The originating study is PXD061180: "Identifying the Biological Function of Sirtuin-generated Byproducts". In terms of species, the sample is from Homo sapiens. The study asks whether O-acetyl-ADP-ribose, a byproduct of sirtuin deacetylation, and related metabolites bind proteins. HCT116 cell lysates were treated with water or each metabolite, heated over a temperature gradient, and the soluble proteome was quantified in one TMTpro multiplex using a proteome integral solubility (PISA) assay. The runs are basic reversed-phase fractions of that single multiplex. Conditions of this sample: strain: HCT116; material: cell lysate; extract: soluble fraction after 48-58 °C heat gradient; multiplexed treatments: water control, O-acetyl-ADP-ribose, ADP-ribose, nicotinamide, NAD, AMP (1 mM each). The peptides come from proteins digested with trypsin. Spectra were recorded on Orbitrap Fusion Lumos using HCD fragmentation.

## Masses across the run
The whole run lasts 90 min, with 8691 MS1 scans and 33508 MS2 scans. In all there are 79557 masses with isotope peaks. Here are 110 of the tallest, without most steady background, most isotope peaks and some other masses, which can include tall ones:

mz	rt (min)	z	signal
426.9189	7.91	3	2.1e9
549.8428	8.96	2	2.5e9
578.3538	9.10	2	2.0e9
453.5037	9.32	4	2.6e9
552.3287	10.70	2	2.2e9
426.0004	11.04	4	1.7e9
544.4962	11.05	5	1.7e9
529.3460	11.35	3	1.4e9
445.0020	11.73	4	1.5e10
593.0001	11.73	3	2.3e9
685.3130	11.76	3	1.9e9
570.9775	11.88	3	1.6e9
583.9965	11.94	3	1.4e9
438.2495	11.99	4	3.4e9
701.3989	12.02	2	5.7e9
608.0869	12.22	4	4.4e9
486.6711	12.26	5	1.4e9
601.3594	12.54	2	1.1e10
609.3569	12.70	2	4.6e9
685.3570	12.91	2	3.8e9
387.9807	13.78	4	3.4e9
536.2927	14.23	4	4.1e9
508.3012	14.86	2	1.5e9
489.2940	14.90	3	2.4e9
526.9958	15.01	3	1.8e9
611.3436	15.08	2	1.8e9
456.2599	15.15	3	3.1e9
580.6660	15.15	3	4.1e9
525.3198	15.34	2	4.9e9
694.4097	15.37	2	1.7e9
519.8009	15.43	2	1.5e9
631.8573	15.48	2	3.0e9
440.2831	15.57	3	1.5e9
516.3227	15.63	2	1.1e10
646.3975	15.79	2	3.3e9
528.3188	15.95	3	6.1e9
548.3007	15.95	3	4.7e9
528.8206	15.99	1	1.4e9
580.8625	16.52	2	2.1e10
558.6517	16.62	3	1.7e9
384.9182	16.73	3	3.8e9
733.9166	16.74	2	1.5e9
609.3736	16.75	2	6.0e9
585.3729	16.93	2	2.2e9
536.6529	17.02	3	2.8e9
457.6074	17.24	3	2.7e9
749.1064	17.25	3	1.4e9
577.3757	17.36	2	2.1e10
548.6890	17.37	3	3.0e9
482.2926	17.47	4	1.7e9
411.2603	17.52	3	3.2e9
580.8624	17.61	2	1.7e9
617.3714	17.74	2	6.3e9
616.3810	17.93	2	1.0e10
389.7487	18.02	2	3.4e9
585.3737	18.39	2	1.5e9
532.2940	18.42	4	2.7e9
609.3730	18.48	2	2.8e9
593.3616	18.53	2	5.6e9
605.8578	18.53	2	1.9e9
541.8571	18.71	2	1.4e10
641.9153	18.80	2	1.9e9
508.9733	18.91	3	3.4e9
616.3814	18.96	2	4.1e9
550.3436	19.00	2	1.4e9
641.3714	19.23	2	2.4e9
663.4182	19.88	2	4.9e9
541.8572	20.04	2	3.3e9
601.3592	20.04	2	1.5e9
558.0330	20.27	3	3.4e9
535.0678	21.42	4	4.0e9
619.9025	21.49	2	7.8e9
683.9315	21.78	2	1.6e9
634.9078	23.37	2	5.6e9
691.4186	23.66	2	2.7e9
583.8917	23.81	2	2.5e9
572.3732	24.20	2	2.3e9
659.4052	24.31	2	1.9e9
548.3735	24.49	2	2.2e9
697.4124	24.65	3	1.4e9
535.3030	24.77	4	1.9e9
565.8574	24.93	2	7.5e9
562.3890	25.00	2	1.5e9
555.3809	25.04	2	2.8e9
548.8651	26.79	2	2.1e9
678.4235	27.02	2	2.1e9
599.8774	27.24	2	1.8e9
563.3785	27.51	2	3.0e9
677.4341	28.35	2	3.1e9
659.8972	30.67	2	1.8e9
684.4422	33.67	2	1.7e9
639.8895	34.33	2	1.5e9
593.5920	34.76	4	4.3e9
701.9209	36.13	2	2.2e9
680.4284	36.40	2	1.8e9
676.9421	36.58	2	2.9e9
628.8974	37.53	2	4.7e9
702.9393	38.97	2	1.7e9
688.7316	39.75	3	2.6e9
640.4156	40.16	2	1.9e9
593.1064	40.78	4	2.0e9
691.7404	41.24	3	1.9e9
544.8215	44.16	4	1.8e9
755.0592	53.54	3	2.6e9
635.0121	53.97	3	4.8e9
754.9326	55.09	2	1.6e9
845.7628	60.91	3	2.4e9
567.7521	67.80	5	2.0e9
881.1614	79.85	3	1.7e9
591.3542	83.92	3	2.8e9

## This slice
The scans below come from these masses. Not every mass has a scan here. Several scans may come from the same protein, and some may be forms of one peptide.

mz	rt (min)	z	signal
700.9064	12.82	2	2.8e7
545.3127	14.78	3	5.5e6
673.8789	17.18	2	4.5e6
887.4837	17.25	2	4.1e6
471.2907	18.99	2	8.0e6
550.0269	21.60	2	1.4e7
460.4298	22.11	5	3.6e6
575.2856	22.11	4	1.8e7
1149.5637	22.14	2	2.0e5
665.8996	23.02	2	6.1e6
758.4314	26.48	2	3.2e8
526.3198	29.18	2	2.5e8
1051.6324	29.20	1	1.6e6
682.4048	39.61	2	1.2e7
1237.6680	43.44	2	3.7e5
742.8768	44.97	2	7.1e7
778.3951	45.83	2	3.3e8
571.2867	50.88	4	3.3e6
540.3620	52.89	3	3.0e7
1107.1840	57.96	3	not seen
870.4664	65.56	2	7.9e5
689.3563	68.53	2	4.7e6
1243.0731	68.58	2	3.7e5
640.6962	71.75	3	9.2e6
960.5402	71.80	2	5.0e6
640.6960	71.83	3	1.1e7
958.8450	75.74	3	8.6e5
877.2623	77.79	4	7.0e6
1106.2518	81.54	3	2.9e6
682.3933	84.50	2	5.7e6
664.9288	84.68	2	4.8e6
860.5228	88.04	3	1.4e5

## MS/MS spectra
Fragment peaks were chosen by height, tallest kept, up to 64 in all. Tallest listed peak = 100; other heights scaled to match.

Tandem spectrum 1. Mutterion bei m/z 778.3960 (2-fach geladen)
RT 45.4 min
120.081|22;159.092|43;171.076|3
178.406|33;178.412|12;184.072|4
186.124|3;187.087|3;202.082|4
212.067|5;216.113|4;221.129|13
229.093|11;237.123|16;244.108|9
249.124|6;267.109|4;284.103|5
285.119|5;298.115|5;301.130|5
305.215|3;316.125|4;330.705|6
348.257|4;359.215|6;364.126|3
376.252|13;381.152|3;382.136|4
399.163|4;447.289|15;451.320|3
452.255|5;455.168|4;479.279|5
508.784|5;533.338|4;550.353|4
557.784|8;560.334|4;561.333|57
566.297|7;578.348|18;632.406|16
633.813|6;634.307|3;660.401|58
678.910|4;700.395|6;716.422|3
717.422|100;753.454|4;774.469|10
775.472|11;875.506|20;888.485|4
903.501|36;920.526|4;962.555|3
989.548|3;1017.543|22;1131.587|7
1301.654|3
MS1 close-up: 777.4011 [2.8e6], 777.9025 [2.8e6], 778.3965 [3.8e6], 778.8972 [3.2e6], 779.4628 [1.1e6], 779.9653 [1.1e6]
Peak labels:
237.123: y2 +FA
376.252: b1 +(tmtpro)-A
447.289: b2 +A
561.333: b3 +N
660.401: b4 +V
717.422: b5 +G
903.501: b6 +W
1017.543: b7 +N
1131.587: b8 +N
700.395: b5-NH3
1301.654: b10-H2O
348.257: a1
533.338: a3
632.406: a4
875.506: a6
989.548: a7
184.072: int NS-H2O
202.082: int NS
216.113: int GW-CO
221.129: int TF-CO
229.093: int NN
244.108: int GW
249.124: int TF
298.115: int NNS-H2O
301.130: int WN
316.125: int NNS
120.081: imm. F
159.092: imm. W
305.215: whole tag
Potential peptides:
1. (tmtpro)-AANVGWNNSTFA: 99%
Source protein: Macrophage migration inhibitory factor (MIF, P14174)

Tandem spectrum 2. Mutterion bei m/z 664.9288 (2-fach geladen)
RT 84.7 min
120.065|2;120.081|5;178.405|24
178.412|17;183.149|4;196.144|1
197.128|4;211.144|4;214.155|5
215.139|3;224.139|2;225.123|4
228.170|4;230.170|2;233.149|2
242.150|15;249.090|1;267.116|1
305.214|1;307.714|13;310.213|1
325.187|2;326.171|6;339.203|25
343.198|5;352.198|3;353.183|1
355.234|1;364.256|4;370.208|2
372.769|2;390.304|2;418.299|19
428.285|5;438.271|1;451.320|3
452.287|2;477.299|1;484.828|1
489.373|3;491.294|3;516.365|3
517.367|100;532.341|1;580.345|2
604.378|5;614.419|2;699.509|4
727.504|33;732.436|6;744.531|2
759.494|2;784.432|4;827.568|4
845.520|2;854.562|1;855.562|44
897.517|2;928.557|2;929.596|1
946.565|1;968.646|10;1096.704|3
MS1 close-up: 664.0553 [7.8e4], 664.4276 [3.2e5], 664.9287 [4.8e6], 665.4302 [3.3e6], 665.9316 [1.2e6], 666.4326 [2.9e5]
Peak labels:
120.065: y1 +T
233.149: y2 +L
418.299: b1 +(tmtpro)-L
517.367: b2 +V
614.419: b3 +P
727.504: b4 +L
855.562: b5 +Q
968.646: b6 +I
1096.704: b7 +Q
215.139: y2-H2O
343.198: y3-H2O
390.304: a1
489.373: a2
699.509: a4
827.568: a5
183.149: int PL-CO
197.128: int VP
211.144: int PL
214.155: int LQ-CO
242.150: int LQ
310.213: int VPL
339.203: int PLQ
355.234: int LQI
370.208: int QIQ
438.271: int VPLQ
452.287: int PLQI
580.345: int PLQIQ
305.214: whole tag
Potential peptides:
1. (tmtpro)-LVPLQIQLT: 99%
Source protein: Isochorismatase domain-containing protein 1 (ISOC1, Q96CN7)

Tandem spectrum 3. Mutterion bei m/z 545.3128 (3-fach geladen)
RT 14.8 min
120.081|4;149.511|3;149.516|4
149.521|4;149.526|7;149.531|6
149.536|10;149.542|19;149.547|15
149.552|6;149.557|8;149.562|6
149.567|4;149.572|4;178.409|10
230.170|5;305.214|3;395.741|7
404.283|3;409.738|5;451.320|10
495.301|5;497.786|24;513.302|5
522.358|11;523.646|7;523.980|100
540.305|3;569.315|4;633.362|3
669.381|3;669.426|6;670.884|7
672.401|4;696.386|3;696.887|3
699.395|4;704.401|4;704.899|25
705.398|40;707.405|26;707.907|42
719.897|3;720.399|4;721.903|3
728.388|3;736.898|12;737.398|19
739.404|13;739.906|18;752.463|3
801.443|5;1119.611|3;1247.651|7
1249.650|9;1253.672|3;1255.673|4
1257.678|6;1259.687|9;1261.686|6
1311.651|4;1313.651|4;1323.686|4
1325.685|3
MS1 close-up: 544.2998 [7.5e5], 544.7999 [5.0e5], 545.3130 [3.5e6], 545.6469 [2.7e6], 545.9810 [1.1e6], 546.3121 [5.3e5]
Peak labels:
451.320: y1 +K(tmtpro)
522.358: y2 +A
669.426: y3 +F
404.283: b1 +(tmtpro)-V
409.738: b4^2+ +REE
752.463: y4-CH4SO
672.401: b3-NH3
801.443: b4-NH3
1119.611: b7-CH4SO
523.980: prec-CH4SO^3+
120.081: imm. F
305.214: whole tag
Potential peptides:
1. (tmtpro)-VREEM(ox)FAK(tmtpro): 90%
Source protein: Protein HEXIM2 (HEXIM2, Q96MH2)

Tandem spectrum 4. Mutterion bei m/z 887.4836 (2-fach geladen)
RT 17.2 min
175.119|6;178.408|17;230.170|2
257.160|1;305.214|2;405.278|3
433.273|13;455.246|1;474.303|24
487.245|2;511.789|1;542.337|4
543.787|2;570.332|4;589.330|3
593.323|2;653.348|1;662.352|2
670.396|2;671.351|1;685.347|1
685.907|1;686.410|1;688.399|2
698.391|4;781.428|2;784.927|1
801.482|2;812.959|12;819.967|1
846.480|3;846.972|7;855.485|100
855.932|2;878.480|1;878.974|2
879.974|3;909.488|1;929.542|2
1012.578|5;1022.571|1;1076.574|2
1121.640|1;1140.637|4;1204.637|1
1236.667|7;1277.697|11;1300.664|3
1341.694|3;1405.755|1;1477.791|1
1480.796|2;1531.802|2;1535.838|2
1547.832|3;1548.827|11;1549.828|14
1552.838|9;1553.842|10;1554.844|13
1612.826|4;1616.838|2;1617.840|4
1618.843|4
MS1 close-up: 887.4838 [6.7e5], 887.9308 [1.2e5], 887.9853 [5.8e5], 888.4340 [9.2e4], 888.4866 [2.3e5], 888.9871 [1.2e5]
Peak labels:
175.119: y1 +R
474.303: y4 +SIV
589.330: y5 +D
688.399: y6 +V
801.482: y7 +L
929.542: y8 +Q
1076.574: y9 +M(ox)
1204.637: y10 +Q
1341.694: y11 +H
671.351: y11^2+
433.273: b1 +(tmtpro)-Q
570.332: b2 +H
698.391: b3 +Q
543.787: b6^2+ +M(ox)QL
593.323: b7^2+ +V
1300.664: b8 +D
257.160: y2-NH3
1012.578: y9-CH4SO
1140.637: y10-CH4SO
1277.697: y11-CH4SO
781.428: b4-CH4SO
909.488: b5-CH4SO
1022.571: b6-CH4SO
1121.640: b7-CH4SO
1236.667: b8-CH4SO
685.347: b9-H2O^2+
405.278: a1
542.337: a2
670.396: a3
855.485: prec-CH4SO^2+
878.480: prec-H2O^2+
878.974: prec-NH3^2+
305.214: whole tag
Potential peptides:
1. (tmtpro)-QHQM(ox)QLVDSIVR: 99%
Source protein: Nucleoprotein TPR (TPR, P12270)

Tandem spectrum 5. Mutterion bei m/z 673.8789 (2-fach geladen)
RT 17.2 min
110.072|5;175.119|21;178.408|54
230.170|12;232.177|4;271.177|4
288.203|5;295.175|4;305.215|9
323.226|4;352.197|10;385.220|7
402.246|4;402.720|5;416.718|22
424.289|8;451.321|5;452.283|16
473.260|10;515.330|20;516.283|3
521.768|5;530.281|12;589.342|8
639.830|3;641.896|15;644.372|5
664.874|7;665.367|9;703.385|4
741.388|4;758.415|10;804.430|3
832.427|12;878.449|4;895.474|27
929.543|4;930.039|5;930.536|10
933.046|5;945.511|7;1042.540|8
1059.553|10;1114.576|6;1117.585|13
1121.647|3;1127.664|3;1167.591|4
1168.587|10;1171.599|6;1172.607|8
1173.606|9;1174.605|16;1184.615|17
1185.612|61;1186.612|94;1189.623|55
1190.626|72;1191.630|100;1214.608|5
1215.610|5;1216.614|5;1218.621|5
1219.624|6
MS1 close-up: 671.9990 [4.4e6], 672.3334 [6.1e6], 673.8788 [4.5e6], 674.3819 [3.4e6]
Peak labels:
175.119: y1 +R
288.203: y2 +L
402.246: y3 +N
515.330: y4 +L
644.372: y5 +E
758.415: y6 +N
895.474: y7 +H
452.283: b1 +(tmtpro)-F
589.342: b2 +H
703.385: b3 +N
832.427: b4 +E
416.718: b4^2+
945.511: b5 +L
473.260: b5^2+
1059.553: b6 +N
530.281: b6^2+
271.177: y2-NH3
385.220: y3-NH3
741.388: y6-NH3
878.449: y7-NH3
521.768: b6-NH3^2+
424.289: a1
804.430: a4
664.874: prec-H2O^2+
665.367: prec-NH3^2+
110.072: imm. H
305.215: whole tag
Potential peptides:
1. (tmtpro)-FHNELNLR: 99%
Source protein: Importin-8 (IPO8, O15397)

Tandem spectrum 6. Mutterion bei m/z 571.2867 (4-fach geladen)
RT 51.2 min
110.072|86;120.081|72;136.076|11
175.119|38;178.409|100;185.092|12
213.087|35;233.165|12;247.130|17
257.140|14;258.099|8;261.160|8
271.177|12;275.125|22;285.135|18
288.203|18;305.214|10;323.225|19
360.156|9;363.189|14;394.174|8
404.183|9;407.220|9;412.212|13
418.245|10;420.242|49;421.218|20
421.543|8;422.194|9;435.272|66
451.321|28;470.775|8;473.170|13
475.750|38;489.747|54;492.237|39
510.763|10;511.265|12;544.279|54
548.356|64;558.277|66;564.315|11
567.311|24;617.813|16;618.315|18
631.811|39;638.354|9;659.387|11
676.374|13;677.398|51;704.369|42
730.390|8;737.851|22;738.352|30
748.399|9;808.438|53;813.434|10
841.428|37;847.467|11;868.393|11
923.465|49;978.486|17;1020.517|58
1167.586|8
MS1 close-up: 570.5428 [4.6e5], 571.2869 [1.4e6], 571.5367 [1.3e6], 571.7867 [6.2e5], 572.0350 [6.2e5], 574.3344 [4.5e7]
Peak labels:
175.119: y1 +R
288.203: y2 +L
435.272: y3 +F
548.356: y4 +I
677.398: y5 +E
808.438: y6 +M
923.465: y7 +D
1020.517: y8 +P
510.763: y8^2+
1167.586: y9 +F
420.242: b1 +(tmtpro)-D
567.311: b2 +F
704.369: b3 +H
841.428: b4 +H
421.218: b4^2+
978.486: b5 +H
489.747: b5^2+
558.277: b6^2+ +H
631.811: b7^2+ +F
421.543: b7^3+
737.851: b9^2+ +PD
492.237: b9^3+
271.177: y2-NH3
418.245: y3-NH3
659.387: y5-H2O
412.212: b4-H2O^2+
676.374: a3
813.434: a4
185.092: int PD-CO
213.087: int PD
233.165: int IF-CO
247.130: int HH-CO
257.140: int FH-CO
261.160: int IF
275.125: int HH
285.135: int FH
360.156: int FPD
422.194: int FHH
473.170: int PDME
110.072: imm. H
120.081: imm. F
305.214: whole tag
511.265: y8^2+ 13C
738.352: b9^2+ 13C
Potential peptides:
1. (tmtpro)-DFHHHHFPDMEIFLR: 99%
Source protein: Carboxypeptidase D (CPD, O75976)

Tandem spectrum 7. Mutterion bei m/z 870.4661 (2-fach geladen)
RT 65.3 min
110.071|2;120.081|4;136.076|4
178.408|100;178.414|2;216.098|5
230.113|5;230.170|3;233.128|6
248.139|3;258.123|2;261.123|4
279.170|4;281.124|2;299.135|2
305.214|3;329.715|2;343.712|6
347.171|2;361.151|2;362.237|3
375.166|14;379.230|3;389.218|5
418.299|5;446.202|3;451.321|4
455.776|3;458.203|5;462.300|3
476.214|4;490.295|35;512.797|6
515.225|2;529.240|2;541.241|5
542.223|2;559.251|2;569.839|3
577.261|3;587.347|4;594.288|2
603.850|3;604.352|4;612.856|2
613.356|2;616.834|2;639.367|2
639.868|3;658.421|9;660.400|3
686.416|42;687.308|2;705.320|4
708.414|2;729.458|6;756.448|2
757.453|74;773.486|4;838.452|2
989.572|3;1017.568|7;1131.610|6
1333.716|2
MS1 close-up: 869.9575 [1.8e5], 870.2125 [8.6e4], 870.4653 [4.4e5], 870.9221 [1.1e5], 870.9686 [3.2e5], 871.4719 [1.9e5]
Peak labels:
279.170: y2 +FL
362.237: b1 +(tmtpro)-G
490.295: b2 +Q
587.347: b3 +P
686.416: b4 +V
757.453: b5 +A
1017.568: b7 +PY
1131.610: b8 +N
1333.716: b10 +TT
389.218: y3-H2O
462.300: a2
658.421: a4
729.458: a5
989.572: a7
216.098: int NT
230.113: int TQ
233.128: int PY-CO
261.123: int PY
375.166: int PYN
446.202: int APYN
476.214: int PYNT
577.261: int PYNTT
705.320: int PYNTTQ
120.081: imm. F
136.076: imm. Y
305.214: whole tag
Potential peptides:
1. (tmtpro)-GQPVAPYNTTQFL: 99%
Source protein: Protein HEXIM2 (HEXIM2, Q96MH2) (or a close relative)

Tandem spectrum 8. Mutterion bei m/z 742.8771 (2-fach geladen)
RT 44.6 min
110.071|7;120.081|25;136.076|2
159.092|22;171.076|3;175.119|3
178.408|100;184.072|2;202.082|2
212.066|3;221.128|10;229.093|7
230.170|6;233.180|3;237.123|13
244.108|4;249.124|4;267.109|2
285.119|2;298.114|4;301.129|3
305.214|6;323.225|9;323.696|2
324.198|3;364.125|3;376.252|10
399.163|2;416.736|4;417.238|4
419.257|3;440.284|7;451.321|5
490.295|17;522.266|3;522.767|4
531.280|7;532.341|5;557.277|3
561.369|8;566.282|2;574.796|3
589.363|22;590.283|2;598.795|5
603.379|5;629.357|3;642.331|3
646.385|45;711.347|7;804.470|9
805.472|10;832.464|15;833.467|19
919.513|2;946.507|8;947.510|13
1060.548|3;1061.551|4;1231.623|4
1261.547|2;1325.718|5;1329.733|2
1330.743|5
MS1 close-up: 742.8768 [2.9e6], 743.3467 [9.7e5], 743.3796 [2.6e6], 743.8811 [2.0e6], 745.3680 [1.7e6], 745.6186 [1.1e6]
Relative to scan 1, the neutral mass is about 71.04 Da lighter. Recurring here: that scan's b1 and y2. Moved by the same mass: that scan's b3 to 490.295 (b2 here), b4 to 589.363 (b3 here), b5 to 646.385 (b4 here), b6 to 832.464 (b5 here), b7 to 946.507 (b6 here).
Peak labels:
237.123: y2 +FA
376.252: b1 +(tmtpro)-A
490.295: b2 +N
589.363: b3 +V
646.385: b4 +G
832.464: b5 +W
946.507: b6 +N
1060.548: b7 +N
629.357: b4-NH3
561.369: a3
804.470: a5
120.081: imm. F
159.092: imm. W
305.214: whole tag
Potential peptides:
1. (tmtpro)-ANVGWNNSTFA: 99%
Source protein: Macrophage migration inhibitory factor (MIF, P14174)

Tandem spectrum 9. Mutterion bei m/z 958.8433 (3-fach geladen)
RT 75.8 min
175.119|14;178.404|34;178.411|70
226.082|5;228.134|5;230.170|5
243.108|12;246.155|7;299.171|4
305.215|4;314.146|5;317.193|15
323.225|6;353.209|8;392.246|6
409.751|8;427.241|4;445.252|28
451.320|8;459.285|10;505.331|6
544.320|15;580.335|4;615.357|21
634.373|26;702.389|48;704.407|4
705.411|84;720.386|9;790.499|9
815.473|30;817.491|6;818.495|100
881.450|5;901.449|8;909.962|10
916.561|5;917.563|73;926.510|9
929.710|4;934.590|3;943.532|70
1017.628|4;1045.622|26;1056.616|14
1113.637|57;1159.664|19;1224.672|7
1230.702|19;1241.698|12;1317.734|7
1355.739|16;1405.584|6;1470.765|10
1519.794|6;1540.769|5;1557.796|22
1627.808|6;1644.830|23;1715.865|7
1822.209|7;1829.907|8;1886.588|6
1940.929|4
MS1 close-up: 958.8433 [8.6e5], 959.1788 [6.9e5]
Peak labels:
175.119: y1 +R
246.155: y2 +A
317.193: y3 +A
445.252: y4 +Q
544.320: y5 +V
615.357: y6 +A
702.389: y7 +S
815.473: y8 +L
943.532: y9 +Q
1056.616: y10 +I
1113.637: y11 +G
1241.698: y12 +Q
1355.739: y13 +N
1470.765: y14 +D
1557.796: y15 +S
1644.830: y16 +S
1715.865: y17 +A
1829.907: y18 +N
392.246: b1 +(tmtpro)-S
505.331: b2 +L
634.373: b3 +E
705.411: b4 +A
818.495: b5 +I
917.563: b6 +V
1045.622: b7 +Q
1159.664: b8 +N
1230.702: b9 +A
1317.734: b10 +S
1519.794: b12 +SD
427.241: y4-H2O
926.510: y9-NH3
1224.672: y12-NH3
1540.769: y15-NH3
1627.808: y16-NH3
1940.929: y19-NH3
790.499: a5
1017.628: a7
228.134: int VQ
243.108: int QN
299.171: int QGI
314.146: int QNA
305.215: whole tag
Potential peptides:
1. (tmtpro)-SLEAIVQNASSDNQGIQLSAVQAAR: 99%
Source protein: Importin subunit alpha-3 (KPNA4, O00629)

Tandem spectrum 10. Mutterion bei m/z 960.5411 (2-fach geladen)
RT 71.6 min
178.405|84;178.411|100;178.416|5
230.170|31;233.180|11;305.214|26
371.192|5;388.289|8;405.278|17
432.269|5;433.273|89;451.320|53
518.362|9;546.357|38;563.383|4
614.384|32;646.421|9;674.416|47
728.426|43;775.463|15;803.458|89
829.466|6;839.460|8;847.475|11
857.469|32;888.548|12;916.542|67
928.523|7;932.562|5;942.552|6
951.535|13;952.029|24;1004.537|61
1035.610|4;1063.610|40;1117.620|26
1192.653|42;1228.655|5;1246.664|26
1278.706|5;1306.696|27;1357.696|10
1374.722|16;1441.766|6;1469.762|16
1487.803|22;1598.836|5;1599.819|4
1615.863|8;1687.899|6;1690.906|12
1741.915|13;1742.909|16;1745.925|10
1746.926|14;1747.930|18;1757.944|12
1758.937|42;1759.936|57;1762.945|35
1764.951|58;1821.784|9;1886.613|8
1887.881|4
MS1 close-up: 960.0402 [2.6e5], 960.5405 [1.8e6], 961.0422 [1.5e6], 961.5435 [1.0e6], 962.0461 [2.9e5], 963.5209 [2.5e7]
Peak labels:
451.320: y1 +K(tmtpro)
614.384: y2 +Y
728.426: y3 +N
857.469: y4 +E
1004.537: y5 +F
1117.620: y6 +I
1246.664: y7 +E
1374.722: y8 +Q
1487.803: y9 +L
433.273: b1 +(tmtpro)-Q
546.357: b2 +L
674.416: b3 +Q
803.458: b4 +E
916.542: b5 +I
1063.610: b6 +F
1192.653: b7 +E
1306.696: b8 +N
1469.762: b9 +Y
839.460: y4-H2O
1228.655: y7-H2O
1357.696: y8-NH3
405.278: a1
518.362: a2
646.421: a3
775.463: a4
888.548: a5
1035.610: a6
1278.706: a8
1441.766: a9
951.535: prec-H2O^2+
952.029: prec-NH3^2+
371.192: int LQE
305.214: whole tag
Potential peptides:
1. (tmtpro)-QLQEIFENYK(tmtpro): 99%
Source protein: Nucleoprotein TPR (TPR, P12270)

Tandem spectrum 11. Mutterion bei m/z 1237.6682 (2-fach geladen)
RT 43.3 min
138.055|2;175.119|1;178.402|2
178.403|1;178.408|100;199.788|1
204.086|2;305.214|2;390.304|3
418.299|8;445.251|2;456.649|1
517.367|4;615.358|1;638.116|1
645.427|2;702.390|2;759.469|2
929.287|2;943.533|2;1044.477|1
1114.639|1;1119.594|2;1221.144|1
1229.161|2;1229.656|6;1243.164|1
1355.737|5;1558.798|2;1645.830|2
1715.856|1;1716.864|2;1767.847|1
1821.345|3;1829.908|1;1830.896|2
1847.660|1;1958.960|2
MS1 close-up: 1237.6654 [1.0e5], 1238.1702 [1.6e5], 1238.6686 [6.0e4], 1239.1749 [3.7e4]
Relative to scan 9, this peptide measures about 400.19 Da lighter. The peaks in common include scan 9's y1, y4, y6, y7, y9, y13, y17 and y18. Shifted by that mass: scan 9's b5 to 418.299 (b1 here), b6 to 517.367 (b2 here), b7 to 645.427 (b3 here), b8 to 759.469 (b4 here), b12 to 1119.594 (b8 here).
Peak labels:
175.119: y1 +R
445.251: y4 +QAA
615.358: y6 +AV
702.390: y7 +S
943.533: y9 +QL
1355.737: y13
1715.856: y17
1829.908: y18 +N
418.299: b1 +(tmtpro)-I
517.367: b2 +V
645.427: b3 +Q
759.469: b4 +N
1119.594: b8
390.304: a1
1229.161: prec-NH3^2+
305.214: whole tag
1229.656: prec-NH3^2+ 13C
1830.896: y18 13C
Potential peptides:
1. (tmtpro)-IVQNASSDNQGIQLSAVQAAR: 99%
Source protein: Importin subunit alpha-3 (KPNA4, O00629)

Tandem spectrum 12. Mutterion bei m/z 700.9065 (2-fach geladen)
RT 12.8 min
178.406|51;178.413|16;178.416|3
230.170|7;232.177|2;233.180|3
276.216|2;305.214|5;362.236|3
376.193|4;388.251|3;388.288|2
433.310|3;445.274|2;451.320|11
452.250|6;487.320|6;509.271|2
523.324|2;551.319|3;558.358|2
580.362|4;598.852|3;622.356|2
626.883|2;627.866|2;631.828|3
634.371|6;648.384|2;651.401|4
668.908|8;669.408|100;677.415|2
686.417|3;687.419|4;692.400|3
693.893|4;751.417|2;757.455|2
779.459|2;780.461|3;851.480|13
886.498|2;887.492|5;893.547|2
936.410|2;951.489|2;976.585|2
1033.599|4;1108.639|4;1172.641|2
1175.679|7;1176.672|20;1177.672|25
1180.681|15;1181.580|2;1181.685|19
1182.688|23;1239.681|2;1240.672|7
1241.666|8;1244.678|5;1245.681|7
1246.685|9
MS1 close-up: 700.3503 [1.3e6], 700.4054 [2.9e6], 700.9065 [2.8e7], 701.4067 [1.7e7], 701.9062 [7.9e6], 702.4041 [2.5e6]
Peak labels:
451.320: y1 +K(tmtpro)
580.362: y2 +E
651.401: y3 +A
779.459: y4 +Q
362.236: b1 +(tmtpro)-G
509.271: b2 +M(ox)
622.356: b3 +L
433.310: y1-H2O
634.371: y3-NH3
445.274: b2-CH4SO
558.358: b3-CH4SO
686.417: b4-CH4SO
757.455: b5-CH4SO
886.498: b6-CH4SO
668.908: prec-CH4SO^2+
692.400: prec-NH3^2+
305.214: whole tag
Potential peptides:
1. (tmtpro)-GM(ox)LQAEK(tmtpro): 90%
Source protein: Nucleoprotein TPR (TPR, P12270) (or a close relative)

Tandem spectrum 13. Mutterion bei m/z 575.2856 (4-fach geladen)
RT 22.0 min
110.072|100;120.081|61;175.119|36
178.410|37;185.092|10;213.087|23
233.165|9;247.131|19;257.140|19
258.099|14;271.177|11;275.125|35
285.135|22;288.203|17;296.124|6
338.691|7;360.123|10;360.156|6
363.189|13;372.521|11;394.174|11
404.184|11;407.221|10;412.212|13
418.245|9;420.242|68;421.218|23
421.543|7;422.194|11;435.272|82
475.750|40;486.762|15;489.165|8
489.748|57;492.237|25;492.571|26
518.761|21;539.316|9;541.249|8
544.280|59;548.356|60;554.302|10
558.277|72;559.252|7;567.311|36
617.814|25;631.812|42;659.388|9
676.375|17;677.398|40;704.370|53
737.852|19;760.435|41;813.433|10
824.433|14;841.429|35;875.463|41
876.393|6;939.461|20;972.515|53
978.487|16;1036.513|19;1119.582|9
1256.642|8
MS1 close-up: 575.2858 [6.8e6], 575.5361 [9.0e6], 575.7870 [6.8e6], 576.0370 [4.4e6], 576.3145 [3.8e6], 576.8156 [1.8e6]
Compared with scan 6, the neutral mass is about 16.00 Da heavier. The peaks in common include scan 6's b7^3+, b9^2+, b9^3+, y1, y2, y3, y4 and y5. Moved by the same mass, divided by the ion's charge: scan 6's y6 to 824.433, y7 to 939.461, y8 to 1036.513, y8^2+ to 518.761.
Peak labels:
175.119: y1 +R
288.203: y2 +L
435.272: y3 +F
548.356: y4 +I
677.398: y5 +E
824.433: y6 +M(ox)
939.461: y7 +D
1036.513: y8 +P
518.761: y8^2+
420.242: b1 +(tmtpro)-D
567.311: b2 +F
704.370: b3 +H
841.429: b4 +H
421.218: b4^2+
978.487: b5 +H
489.748: b5^2+
558.277: b6^2+ +H
372.521: b6^3+
631.812: b7^2+ +F
421.543: b7^3+
737.852: b9^2+ +PD
492.237: b9^3+
541.249: b10^3+ +M(ox)
271.177: y2-NH3
418.245: y3-NH3
659.388: y5-H2O
760.435: y6-CH4SO
875.463: y7-CH4SO
972.515: y8-CH4SO
486.762: y8-CH4SO^2+
1119.582: y9-CH4SO
1256.642: y10-CH4SO
412.212: b4-H2O^2+
539.316: a2
676.375: a3
813.433: a4
185.092: int PD-CO
213.087: int PD
247.131: int HH-CO
257.140: int FH-CO
275.125: int HH
285.135: int FH
360.123: int PDM(ox)
360.156: int FPD
422.194: int FHH
489.165: int PDM(ox)E
559.252: int FHHH
110.072: imm. H
120.081: imm. F
492.571: b9^3+ 13C
Potential peptides:
1. (tmtpro)-DFHHHHFPDM(ox)EIFLR: 99%
Source protein: Carboxypeptidase D (CPD, O75976)

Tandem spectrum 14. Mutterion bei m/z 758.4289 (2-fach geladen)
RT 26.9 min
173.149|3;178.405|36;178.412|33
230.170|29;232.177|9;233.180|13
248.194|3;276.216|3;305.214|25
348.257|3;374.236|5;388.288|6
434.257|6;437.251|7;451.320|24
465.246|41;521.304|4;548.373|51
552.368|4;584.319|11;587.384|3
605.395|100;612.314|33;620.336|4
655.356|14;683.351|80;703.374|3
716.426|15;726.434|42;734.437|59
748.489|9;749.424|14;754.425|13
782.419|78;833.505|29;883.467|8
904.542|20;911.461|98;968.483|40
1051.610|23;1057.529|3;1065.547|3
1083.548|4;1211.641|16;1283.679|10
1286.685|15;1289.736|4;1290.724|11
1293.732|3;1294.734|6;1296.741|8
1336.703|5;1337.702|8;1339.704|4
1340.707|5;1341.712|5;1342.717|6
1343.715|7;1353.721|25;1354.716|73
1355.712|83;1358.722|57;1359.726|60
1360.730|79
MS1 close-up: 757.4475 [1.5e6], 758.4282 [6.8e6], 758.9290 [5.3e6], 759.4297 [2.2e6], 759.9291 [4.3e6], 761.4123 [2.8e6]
Peak labels:
451.320: y1 +K(tmtpro)
548.373: y2 +P
605.395: y3 +G
734.437: y4 +E
833.505: y5 +V
904.542: y6 +A
1051.610: y7 +F
465.246: b1 +(tmtpro)-C(cam)
612.314: b2 +F
683.351: b3 +A
782.419: b4 +V
911.461: b5 +E
968.483: b6 +G
587.384: y3-H2O
716.426: y4-H2O
437.251: a1
584.319: a2
655.356: a3
754.425: a4
883.467: a5
749.424: prec-H2O^2+
305.214: whole tag
Potential peptides:
1. (tmtpro)-C(cam)FAVEGPK(tmtpro): 99%
Source protein: Albumin (ALB, P02769, Bos taurus), a common contaminant

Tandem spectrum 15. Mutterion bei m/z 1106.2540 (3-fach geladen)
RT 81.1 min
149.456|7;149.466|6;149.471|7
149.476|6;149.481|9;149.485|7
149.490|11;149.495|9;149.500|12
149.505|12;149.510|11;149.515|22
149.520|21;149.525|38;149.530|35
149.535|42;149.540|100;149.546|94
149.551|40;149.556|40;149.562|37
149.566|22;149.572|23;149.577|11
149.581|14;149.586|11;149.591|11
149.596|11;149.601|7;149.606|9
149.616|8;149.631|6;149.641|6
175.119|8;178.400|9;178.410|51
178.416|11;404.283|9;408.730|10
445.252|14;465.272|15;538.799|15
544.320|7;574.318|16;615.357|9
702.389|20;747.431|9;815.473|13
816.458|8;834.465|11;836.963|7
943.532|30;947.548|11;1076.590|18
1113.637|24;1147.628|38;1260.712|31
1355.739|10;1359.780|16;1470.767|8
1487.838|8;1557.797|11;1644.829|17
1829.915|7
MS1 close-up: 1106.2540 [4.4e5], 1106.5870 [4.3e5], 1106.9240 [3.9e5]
Relative to scan 9, this peptide measures about 442.23 Da heavier. Recurring here: that scan's y8, y9, y11, y13, y14, y15, y16 and y18. Moved by the same mass: that scan's b1 to 834.465 (b5 here), b2 to 947.548 (b6 here), b3 to 1076.590 (b7 here), b4 to 1147.628 (b8 here), b5 to 1260.712 (b9 here).
Peak labels:
175.119: y1 +R
445.252: y4 +QAA
544.320: y5 +V
615.357: y6 +A
702.389: y7 +S
815.473: y8 +L
943.532: y9 +Q
1113.637: y11 +GI
1355.739: y13 +NQ
1470.767: y14 +D
1557.797: y15 +S
1644.829: y16 +S
1829.915: y18 +NA
404.283: b1 +(tmtpro)-V
747.431: b4 +QNT
834.465: b5 +S
947.548: b6 +L
1076.590: b7 +E
1147.628: b8 +A
1260.712: b9 +I
1359.780: b10 +V
1487.838: b11 +Q
816.458: b5-H2O
Potential peptides:
1. (tmtpro)-VQNTSLEAIVQNASSDNQGIQLSAVQAAR: 99%
Source protein: Importin subunit alpha-3 (KPNA4, O00629)

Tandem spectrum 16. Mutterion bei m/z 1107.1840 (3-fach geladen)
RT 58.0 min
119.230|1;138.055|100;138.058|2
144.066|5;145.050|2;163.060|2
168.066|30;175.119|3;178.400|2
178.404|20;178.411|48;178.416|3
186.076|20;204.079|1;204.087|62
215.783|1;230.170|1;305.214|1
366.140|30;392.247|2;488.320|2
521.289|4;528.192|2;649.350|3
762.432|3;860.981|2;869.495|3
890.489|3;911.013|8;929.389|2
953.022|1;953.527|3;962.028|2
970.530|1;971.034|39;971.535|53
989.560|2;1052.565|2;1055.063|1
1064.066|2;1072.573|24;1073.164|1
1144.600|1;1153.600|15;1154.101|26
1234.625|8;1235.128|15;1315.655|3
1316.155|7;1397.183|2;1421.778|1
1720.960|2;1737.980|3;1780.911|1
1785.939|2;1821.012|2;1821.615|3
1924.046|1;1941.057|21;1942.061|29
Peak labels:
175.119: y1 +R
488.320: y4 +TLV
392.247: b1 +(tmtpro)-S
521.289: b2 +E
649.350: b4 +GA
762.432: b5 +I
890.489: b6 +Q
989.560: b7 +V
138.055: HexNAc fragment
144.066: HexNAc fragment
168.066: HexNAc-2H2O
186.076: HexNAc-H2O
204.087: HexNAc
366.140: HexHexNAc
528.192: Hex2HexNAc
869.495: Y0^2+
971.034: Y1^2+
1072.573: Y2^2+
1153.600: Y3^2+
1234.625: Y4^2+
1315.655: Y5^2+
1737.980: Y0
1941.057: Y1
305.214: whole tag
971.535: Y1^2+ 13C
1154.101: Y3^2+ 13C
1235.128: Y4^2+ 13C
1316.155: Y5^2+ 13C
1942.061: Y1 13C
Potential peptides:
1. (tmtpro)-SEGAIQVN(HexNAc3Hex6)FTLVR: 90%
Source protein: Carboxypeptidase D (CPD, O75976)

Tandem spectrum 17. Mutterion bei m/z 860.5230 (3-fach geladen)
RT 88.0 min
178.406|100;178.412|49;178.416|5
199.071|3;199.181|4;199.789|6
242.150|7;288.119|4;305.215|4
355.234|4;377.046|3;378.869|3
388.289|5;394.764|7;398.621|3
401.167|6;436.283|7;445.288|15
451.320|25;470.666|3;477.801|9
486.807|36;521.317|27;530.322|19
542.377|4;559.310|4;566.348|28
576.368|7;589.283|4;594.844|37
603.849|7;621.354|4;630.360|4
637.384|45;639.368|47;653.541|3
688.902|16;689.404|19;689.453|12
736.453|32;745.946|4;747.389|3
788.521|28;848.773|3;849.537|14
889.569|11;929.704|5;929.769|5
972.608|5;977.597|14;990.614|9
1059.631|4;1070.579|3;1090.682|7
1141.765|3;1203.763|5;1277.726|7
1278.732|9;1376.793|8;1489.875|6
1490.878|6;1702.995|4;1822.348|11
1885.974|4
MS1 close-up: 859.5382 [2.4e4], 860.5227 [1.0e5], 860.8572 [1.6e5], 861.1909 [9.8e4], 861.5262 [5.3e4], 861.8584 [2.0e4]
Peak labels:
451.320: y1 +K(tmtpro)
566.348: y2 +D
637.384: y3 +A
736.453: y4 +V
849.537: y5 +L
977.597: y6 +Q
1090.682: y7 +L
1203.763: y8 +L
576.368: b3 +(tmtpro)-TGI
689.453: b4 +I
788.521: b5 +V
889.569: b6 +T
990.614: b7 +T
1277.726: b10 +SEA
1376.793: b11 +V
1489.875: b12 +L
972.608: b7-H2O
1059.631: b8-H2O
288.119: int SEA
355.234: int LLQ
305.215: whole tag
1278.732: b10 13C
1490.878: b12 13C
Potential peptides:
1. (tmtpro)-TGIIVTTSEAVLLQLVADK(tmtpro): 99%
Source protein: Isochorismatase domain-containing protein 1 (ISOC1, Q96CN7)

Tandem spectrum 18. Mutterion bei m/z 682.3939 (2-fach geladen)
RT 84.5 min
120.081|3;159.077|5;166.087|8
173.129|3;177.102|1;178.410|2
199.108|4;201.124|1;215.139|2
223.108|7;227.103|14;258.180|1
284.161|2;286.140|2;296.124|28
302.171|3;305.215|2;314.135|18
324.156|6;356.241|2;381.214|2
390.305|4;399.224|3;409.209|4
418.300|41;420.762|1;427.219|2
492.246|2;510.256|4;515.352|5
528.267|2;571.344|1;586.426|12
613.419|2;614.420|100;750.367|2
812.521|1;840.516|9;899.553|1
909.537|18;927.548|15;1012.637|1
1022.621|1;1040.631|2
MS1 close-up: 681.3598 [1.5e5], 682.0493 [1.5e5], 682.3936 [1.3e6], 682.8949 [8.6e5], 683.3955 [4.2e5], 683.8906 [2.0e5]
Peak labels:
166.087: y1 +F
223.108: y2 +G
324.156: y3 +T
750.367: y7
418.300: b1 +(tmtpro)-L
515.352: b2 +P
614.420: b3 +V
840.516: b5 +PE
927.548: b6 +S
1040.631: b7 +I
909.537: b6-H2O
1022.621: b7-H2O
390.305: a1
586.426: a3
812.521: a5
899.553: a6
1012.637: a7
159.077: int TG
173.129: int SI-CO
199.108: int PE-CO
201.124: int SI
215.139: int IT
227.103: int PE
284.161: int SIT-H2O
296.124: int PES-H2O
302.171: int SIT
314.135: int PES
427.219: int PESI
510.256: int PVPES
528.267: int PESIT
120.081: imm. F
305.215: whole tag
Potential peptides:
1. (tmtpro)-LPVPESITGF: 99%
Source protein: CDGSH iron-sulfur domain-containing protein 2 (CISD2, Q8N5K1)

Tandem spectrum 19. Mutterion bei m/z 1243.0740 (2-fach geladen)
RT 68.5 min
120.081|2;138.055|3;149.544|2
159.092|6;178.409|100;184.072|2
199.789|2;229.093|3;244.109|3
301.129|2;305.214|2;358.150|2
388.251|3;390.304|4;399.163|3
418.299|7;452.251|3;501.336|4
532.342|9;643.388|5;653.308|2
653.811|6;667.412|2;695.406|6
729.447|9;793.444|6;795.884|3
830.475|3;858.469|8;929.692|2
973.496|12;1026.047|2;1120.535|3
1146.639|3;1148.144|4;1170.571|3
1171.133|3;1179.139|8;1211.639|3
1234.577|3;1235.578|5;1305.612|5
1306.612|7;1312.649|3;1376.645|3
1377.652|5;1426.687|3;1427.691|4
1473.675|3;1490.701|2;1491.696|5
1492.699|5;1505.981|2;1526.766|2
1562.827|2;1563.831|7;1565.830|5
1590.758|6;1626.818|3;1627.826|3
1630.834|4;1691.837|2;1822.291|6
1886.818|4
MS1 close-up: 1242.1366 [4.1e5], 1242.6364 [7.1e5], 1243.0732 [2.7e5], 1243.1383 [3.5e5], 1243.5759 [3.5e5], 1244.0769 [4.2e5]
Relative to scan 1, the neutral mass is about 929.36 Da heavier. Shifted by that mass: that scan's b1 to 1305.612 (b8 here), b2 to 1376.645 (b9 here), b3 to 1490.701 (b10 here).
Peak labels:
418.299: b1 +(tmtpro)-I
532.342: b2 +N
695.406: b3 +Y
858.469: b4 +Y
973.496: b5 +D
1120.535: b6 +M(ox)
1234.577: b7 +N
1305.612: b8 +A
1376.645: b9 +A
1490.701: b10 +N
1170.571: b7-CH4SO
1312.649: b9-CH4SO
1426.687: b10-CH4SO
1473.675: b10-NH3
390.304: a1
667.412: a3
830.475: a4
358.150: int GWN
120.081: imm. F
159.092: imm. W
305.214: whole tag
1306.612: b8 13C
1377.652: b9 13C
1427.691: b10-CH4SO 13C
Potential peptides:
1. (tmtpro)-INYYDM(ox)NAANVGWNNSTFA: 99%
Source protein: Macrophage migration inhibitory factor (MIF, P14174)

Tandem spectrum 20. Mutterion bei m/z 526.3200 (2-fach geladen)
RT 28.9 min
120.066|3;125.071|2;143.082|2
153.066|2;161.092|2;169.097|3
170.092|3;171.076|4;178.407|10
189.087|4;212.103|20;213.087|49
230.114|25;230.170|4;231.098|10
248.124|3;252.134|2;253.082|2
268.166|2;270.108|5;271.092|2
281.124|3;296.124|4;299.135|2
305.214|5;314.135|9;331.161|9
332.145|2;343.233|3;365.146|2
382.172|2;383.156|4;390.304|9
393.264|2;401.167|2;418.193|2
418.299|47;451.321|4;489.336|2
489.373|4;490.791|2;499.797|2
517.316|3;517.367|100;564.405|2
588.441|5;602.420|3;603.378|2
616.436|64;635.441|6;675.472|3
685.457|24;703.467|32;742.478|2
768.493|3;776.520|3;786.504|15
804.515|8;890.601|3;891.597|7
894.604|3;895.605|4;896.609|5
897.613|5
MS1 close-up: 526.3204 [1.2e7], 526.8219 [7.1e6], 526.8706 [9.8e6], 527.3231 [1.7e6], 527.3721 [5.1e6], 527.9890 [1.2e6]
Peak labels:
120.066: y1 +T
248.124: y2 +Q
418.299: b1 +(tmtpro)-L
517.367: b2 +V
616.436: b3 +V
703.467: b4 +S
804.515: b5 +T
230.114: y2-H2O
231.098: y2-NH3
331.161: y3-H2O
332.145: y3-NH3
418.193: y4-H2O
685.457: b4-H2O
786.504: b5-H2O
390.304: a1
489.373: a2
588.441: a3
675.472: a4
776.520: a5
517.316: prec-H2O^2+
161.092: int ST-CO
171.076: int ST-H2O
189.087: int ST
305.214: whole tag
Potential peptides:
1. (tmtpro)-LVVSTQT: 99%
Source protein: Albumin (ALB, P02769, Bos taurus), a common contaminant

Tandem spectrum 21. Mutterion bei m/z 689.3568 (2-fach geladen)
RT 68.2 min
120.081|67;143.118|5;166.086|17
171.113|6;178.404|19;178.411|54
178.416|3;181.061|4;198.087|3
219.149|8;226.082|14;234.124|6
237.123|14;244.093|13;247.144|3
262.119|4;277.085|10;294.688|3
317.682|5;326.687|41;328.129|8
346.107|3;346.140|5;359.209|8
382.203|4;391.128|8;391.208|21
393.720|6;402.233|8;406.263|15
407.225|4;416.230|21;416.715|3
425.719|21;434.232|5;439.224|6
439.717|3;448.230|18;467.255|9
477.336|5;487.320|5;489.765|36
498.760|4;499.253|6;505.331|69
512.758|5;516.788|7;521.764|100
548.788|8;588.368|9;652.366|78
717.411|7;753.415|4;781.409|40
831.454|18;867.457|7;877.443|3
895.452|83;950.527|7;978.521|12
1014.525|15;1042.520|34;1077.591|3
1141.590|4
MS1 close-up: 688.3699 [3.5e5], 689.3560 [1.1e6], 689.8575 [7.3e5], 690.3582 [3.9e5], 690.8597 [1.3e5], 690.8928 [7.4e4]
Peak labels:
166.086: y1 +F
237.123: y2 +A
406.263: b1 +(tmtpro)-T
505.331: b2 +V
652.366: b3 +M(ox)
781.409: b4 +E
895.452: b5 +N
1042.520: b6 +F
1141.590: b7 +V
487.320: b2-H2O
588.368: b3-CH4SO
717.411: b4-CH4SO
831.454: b5-CH4SO
877.443: b5-H2O
978.521: b6-CH4SO
1077.591: b7-CH4SO
477.336: a2
753.415: a4
867.457: a5
1014.525: a6
143.118: int VA-CO
171.113: int VA
219.149: int FV-CO
226.082: int EN-H2O
234.124: int NF-CO
244.093: int EN
247.144: int FV
262.119: int NF
277.085: int M(ox)E
391.128: int M(ox)EN
120.081: imm. F
Potential peptides:
1. (tmtpro)-TVM(ox)ENFVAF: 99%
Source protein: Albumin (ALB, P02769, Bos taurus), a common contaminant

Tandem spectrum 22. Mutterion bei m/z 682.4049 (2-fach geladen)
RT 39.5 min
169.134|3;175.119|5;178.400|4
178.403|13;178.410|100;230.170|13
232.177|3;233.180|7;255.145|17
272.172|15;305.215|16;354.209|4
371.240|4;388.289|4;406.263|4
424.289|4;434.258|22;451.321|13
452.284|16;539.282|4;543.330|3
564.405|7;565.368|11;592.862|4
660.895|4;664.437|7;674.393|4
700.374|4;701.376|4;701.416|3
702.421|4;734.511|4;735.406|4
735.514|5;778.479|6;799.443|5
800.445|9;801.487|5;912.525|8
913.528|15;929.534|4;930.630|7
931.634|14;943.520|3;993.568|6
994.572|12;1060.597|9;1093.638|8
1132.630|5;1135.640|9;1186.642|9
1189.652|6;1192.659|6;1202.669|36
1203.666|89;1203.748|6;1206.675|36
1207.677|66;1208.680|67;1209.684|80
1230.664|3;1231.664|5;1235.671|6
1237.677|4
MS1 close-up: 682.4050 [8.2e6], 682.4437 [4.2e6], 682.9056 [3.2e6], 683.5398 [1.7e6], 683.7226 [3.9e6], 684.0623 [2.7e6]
Peak labels:
175.119: y1 +R
272.172: y2 +P
371.240: y3 +V
700.374: y6 +NTN
799.443: y7 +V
912.525: y8 +I
452.284: b1 +(tmtpro)-F
565.368: b2 +I
664.437: b3 +V
778.479: b4 +N
993.568: b6 +TN
255.145: y2-NH3
424.289: a1
305.215: whole tag
Potential peptides:
1. (tmtpro)-FIVNTNVPR: 90%
Source protein: Macrophage migration inhibitory factor (MIF, P14174)

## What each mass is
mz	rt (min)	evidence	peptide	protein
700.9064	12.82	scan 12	(tmtpro)-GM(ox)LQAEK(tmtpro)	TPR (or a close relative)
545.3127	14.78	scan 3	(tmtpro)-VREEM(ox)FAK(tmtpro)	HEXIM2
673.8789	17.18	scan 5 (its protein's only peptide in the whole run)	(tmtpro)-FHNELNLR	IPO8 (rests on one peptide)
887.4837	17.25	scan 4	(tmtpro)-QHQM(ox)QLVDSIVR	TPR
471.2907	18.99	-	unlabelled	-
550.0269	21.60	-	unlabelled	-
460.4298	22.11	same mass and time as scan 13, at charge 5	(tmtpro)-DFHHHHFPDM(ox)EIFLR	CPD
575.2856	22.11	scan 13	(tmtpro)-DFHHHHFPDM(ox)EIFLR	CPD
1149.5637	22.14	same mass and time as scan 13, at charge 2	(tmtpro)-DFHHHHFPDM(ox)EIFLR	CPD
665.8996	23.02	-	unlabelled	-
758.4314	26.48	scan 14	(tmtpro)-C(cam)FAVEGPK(tmtpro)	ALB of Bos taurus, a contaminant
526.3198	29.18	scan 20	(tmtpro)-LVVSTQT	ALB of Bos taurus, a contaminant
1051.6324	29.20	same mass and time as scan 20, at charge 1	(tmtpro)-LVVSTQT	ALB of Bos taurus, a contaminant
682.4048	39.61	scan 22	(tmtpro)-FIVNTNVPR	MIF
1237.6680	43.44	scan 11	(tmtpro)-IVQNASSDNQGIQLSAVQAAR	KPNA4
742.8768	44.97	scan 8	(tmtpro)-ANVGWNNSTFA	MIF
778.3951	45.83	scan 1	(tmtpro)-AANVGWNNSTFA	MIF
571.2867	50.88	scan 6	(tmtpro)-DFHHHHFPDMEIFLR	CPD
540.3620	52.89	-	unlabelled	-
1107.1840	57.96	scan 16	(tmtpro)-SEGAIQVN(HexNAc3Hex6)FTLVR	CPD
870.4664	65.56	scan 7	(tmtpro)-GQPVAPYNTTQFL	HEXIM2 (or a close relative)
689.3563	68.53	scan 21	(tmtpro)-TVM(ox)ENFVAF	ALB of Bos taurus, a contaminant
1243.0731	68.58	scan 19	(tmtpro)-INYYDM(ox)NAANVGWNNSTFA	MIF
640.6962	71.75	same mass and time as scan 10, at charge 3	(tmtpro)-QLQEIFENYK(tmtpro)	TPR
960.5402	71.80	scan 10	(tmtpro)-QLQEIFENYK(tmtpro)	TPR
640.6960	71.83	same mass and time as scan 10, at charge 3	(tmtpro)-QLQEIFENYK(tmtpro)	TPR
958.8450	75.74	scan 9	(tmtpro)-SLEAIVQNASSDNQGIQLSAVQAAR	KPNA4
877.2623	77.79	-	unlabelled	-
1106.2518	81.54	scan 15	(tmtpro)-VQNTSLEAIVQNASSDNQGIQLSAVQAAR	KPNA4
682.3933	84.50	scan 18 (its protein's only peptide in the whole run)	(tmtpro)-LPVPESITGF	CISD2 (rests on one peptide)
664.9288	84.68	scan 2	(tmtpro)-LVPLQIQLT	ISOC1
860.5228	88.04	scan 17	(tmtpro)-TGIIVTTSEAVLLQLVADK(tmtpro)	ISOC1

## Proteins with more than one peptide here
- Scans 1, 8, 19 and 22: 4 peptides of Macrophage migration inhibitory factor (MIF, P14174). These scans cover residues 4-12 and 97-115 of its 115 residues.
- Scans 2 and 17: 2 peptides of Isochorismatase domain-containing protein 1 (ISOC1, Q96CN7). These scans cover residues 97-105 and 255-273 of its 298 residues.
- Scans 3 and 7: 2 peptides of Protein HEXIM2 (HEXIM2, Q96MH2). These scans cover residues 127-147 of its 286 residues. 1 of the peptides could also come from a close relative.
- Scans 4, 10 and 12: 3 peptides of Nucleoprotein TPR (TPR, P12270). These scans cover residues 598-609, 674-683 and 1319-1325 of its 2363 residues. 1 of the peptides could also come from a close relative.
- Scans 6, 13 and 16: 2 peptides of Carboxypeptidase D (CPD, O75976). These scans cover residues 500-514 and 860-872 of its 1380 residues.
- Scans 9, 11 and 15: 3 peptides of Importin subunit alpha-3 (KPNA4, O00629). These scans cover residues 68-96 of its 521 residues.
- Scans 14, 20 and 21: 3 peptides of Albumin (ALB, P02769, Bos taurus), a common contaminant. These scans cover residues 569-577 and 590-604 of its 607 residues.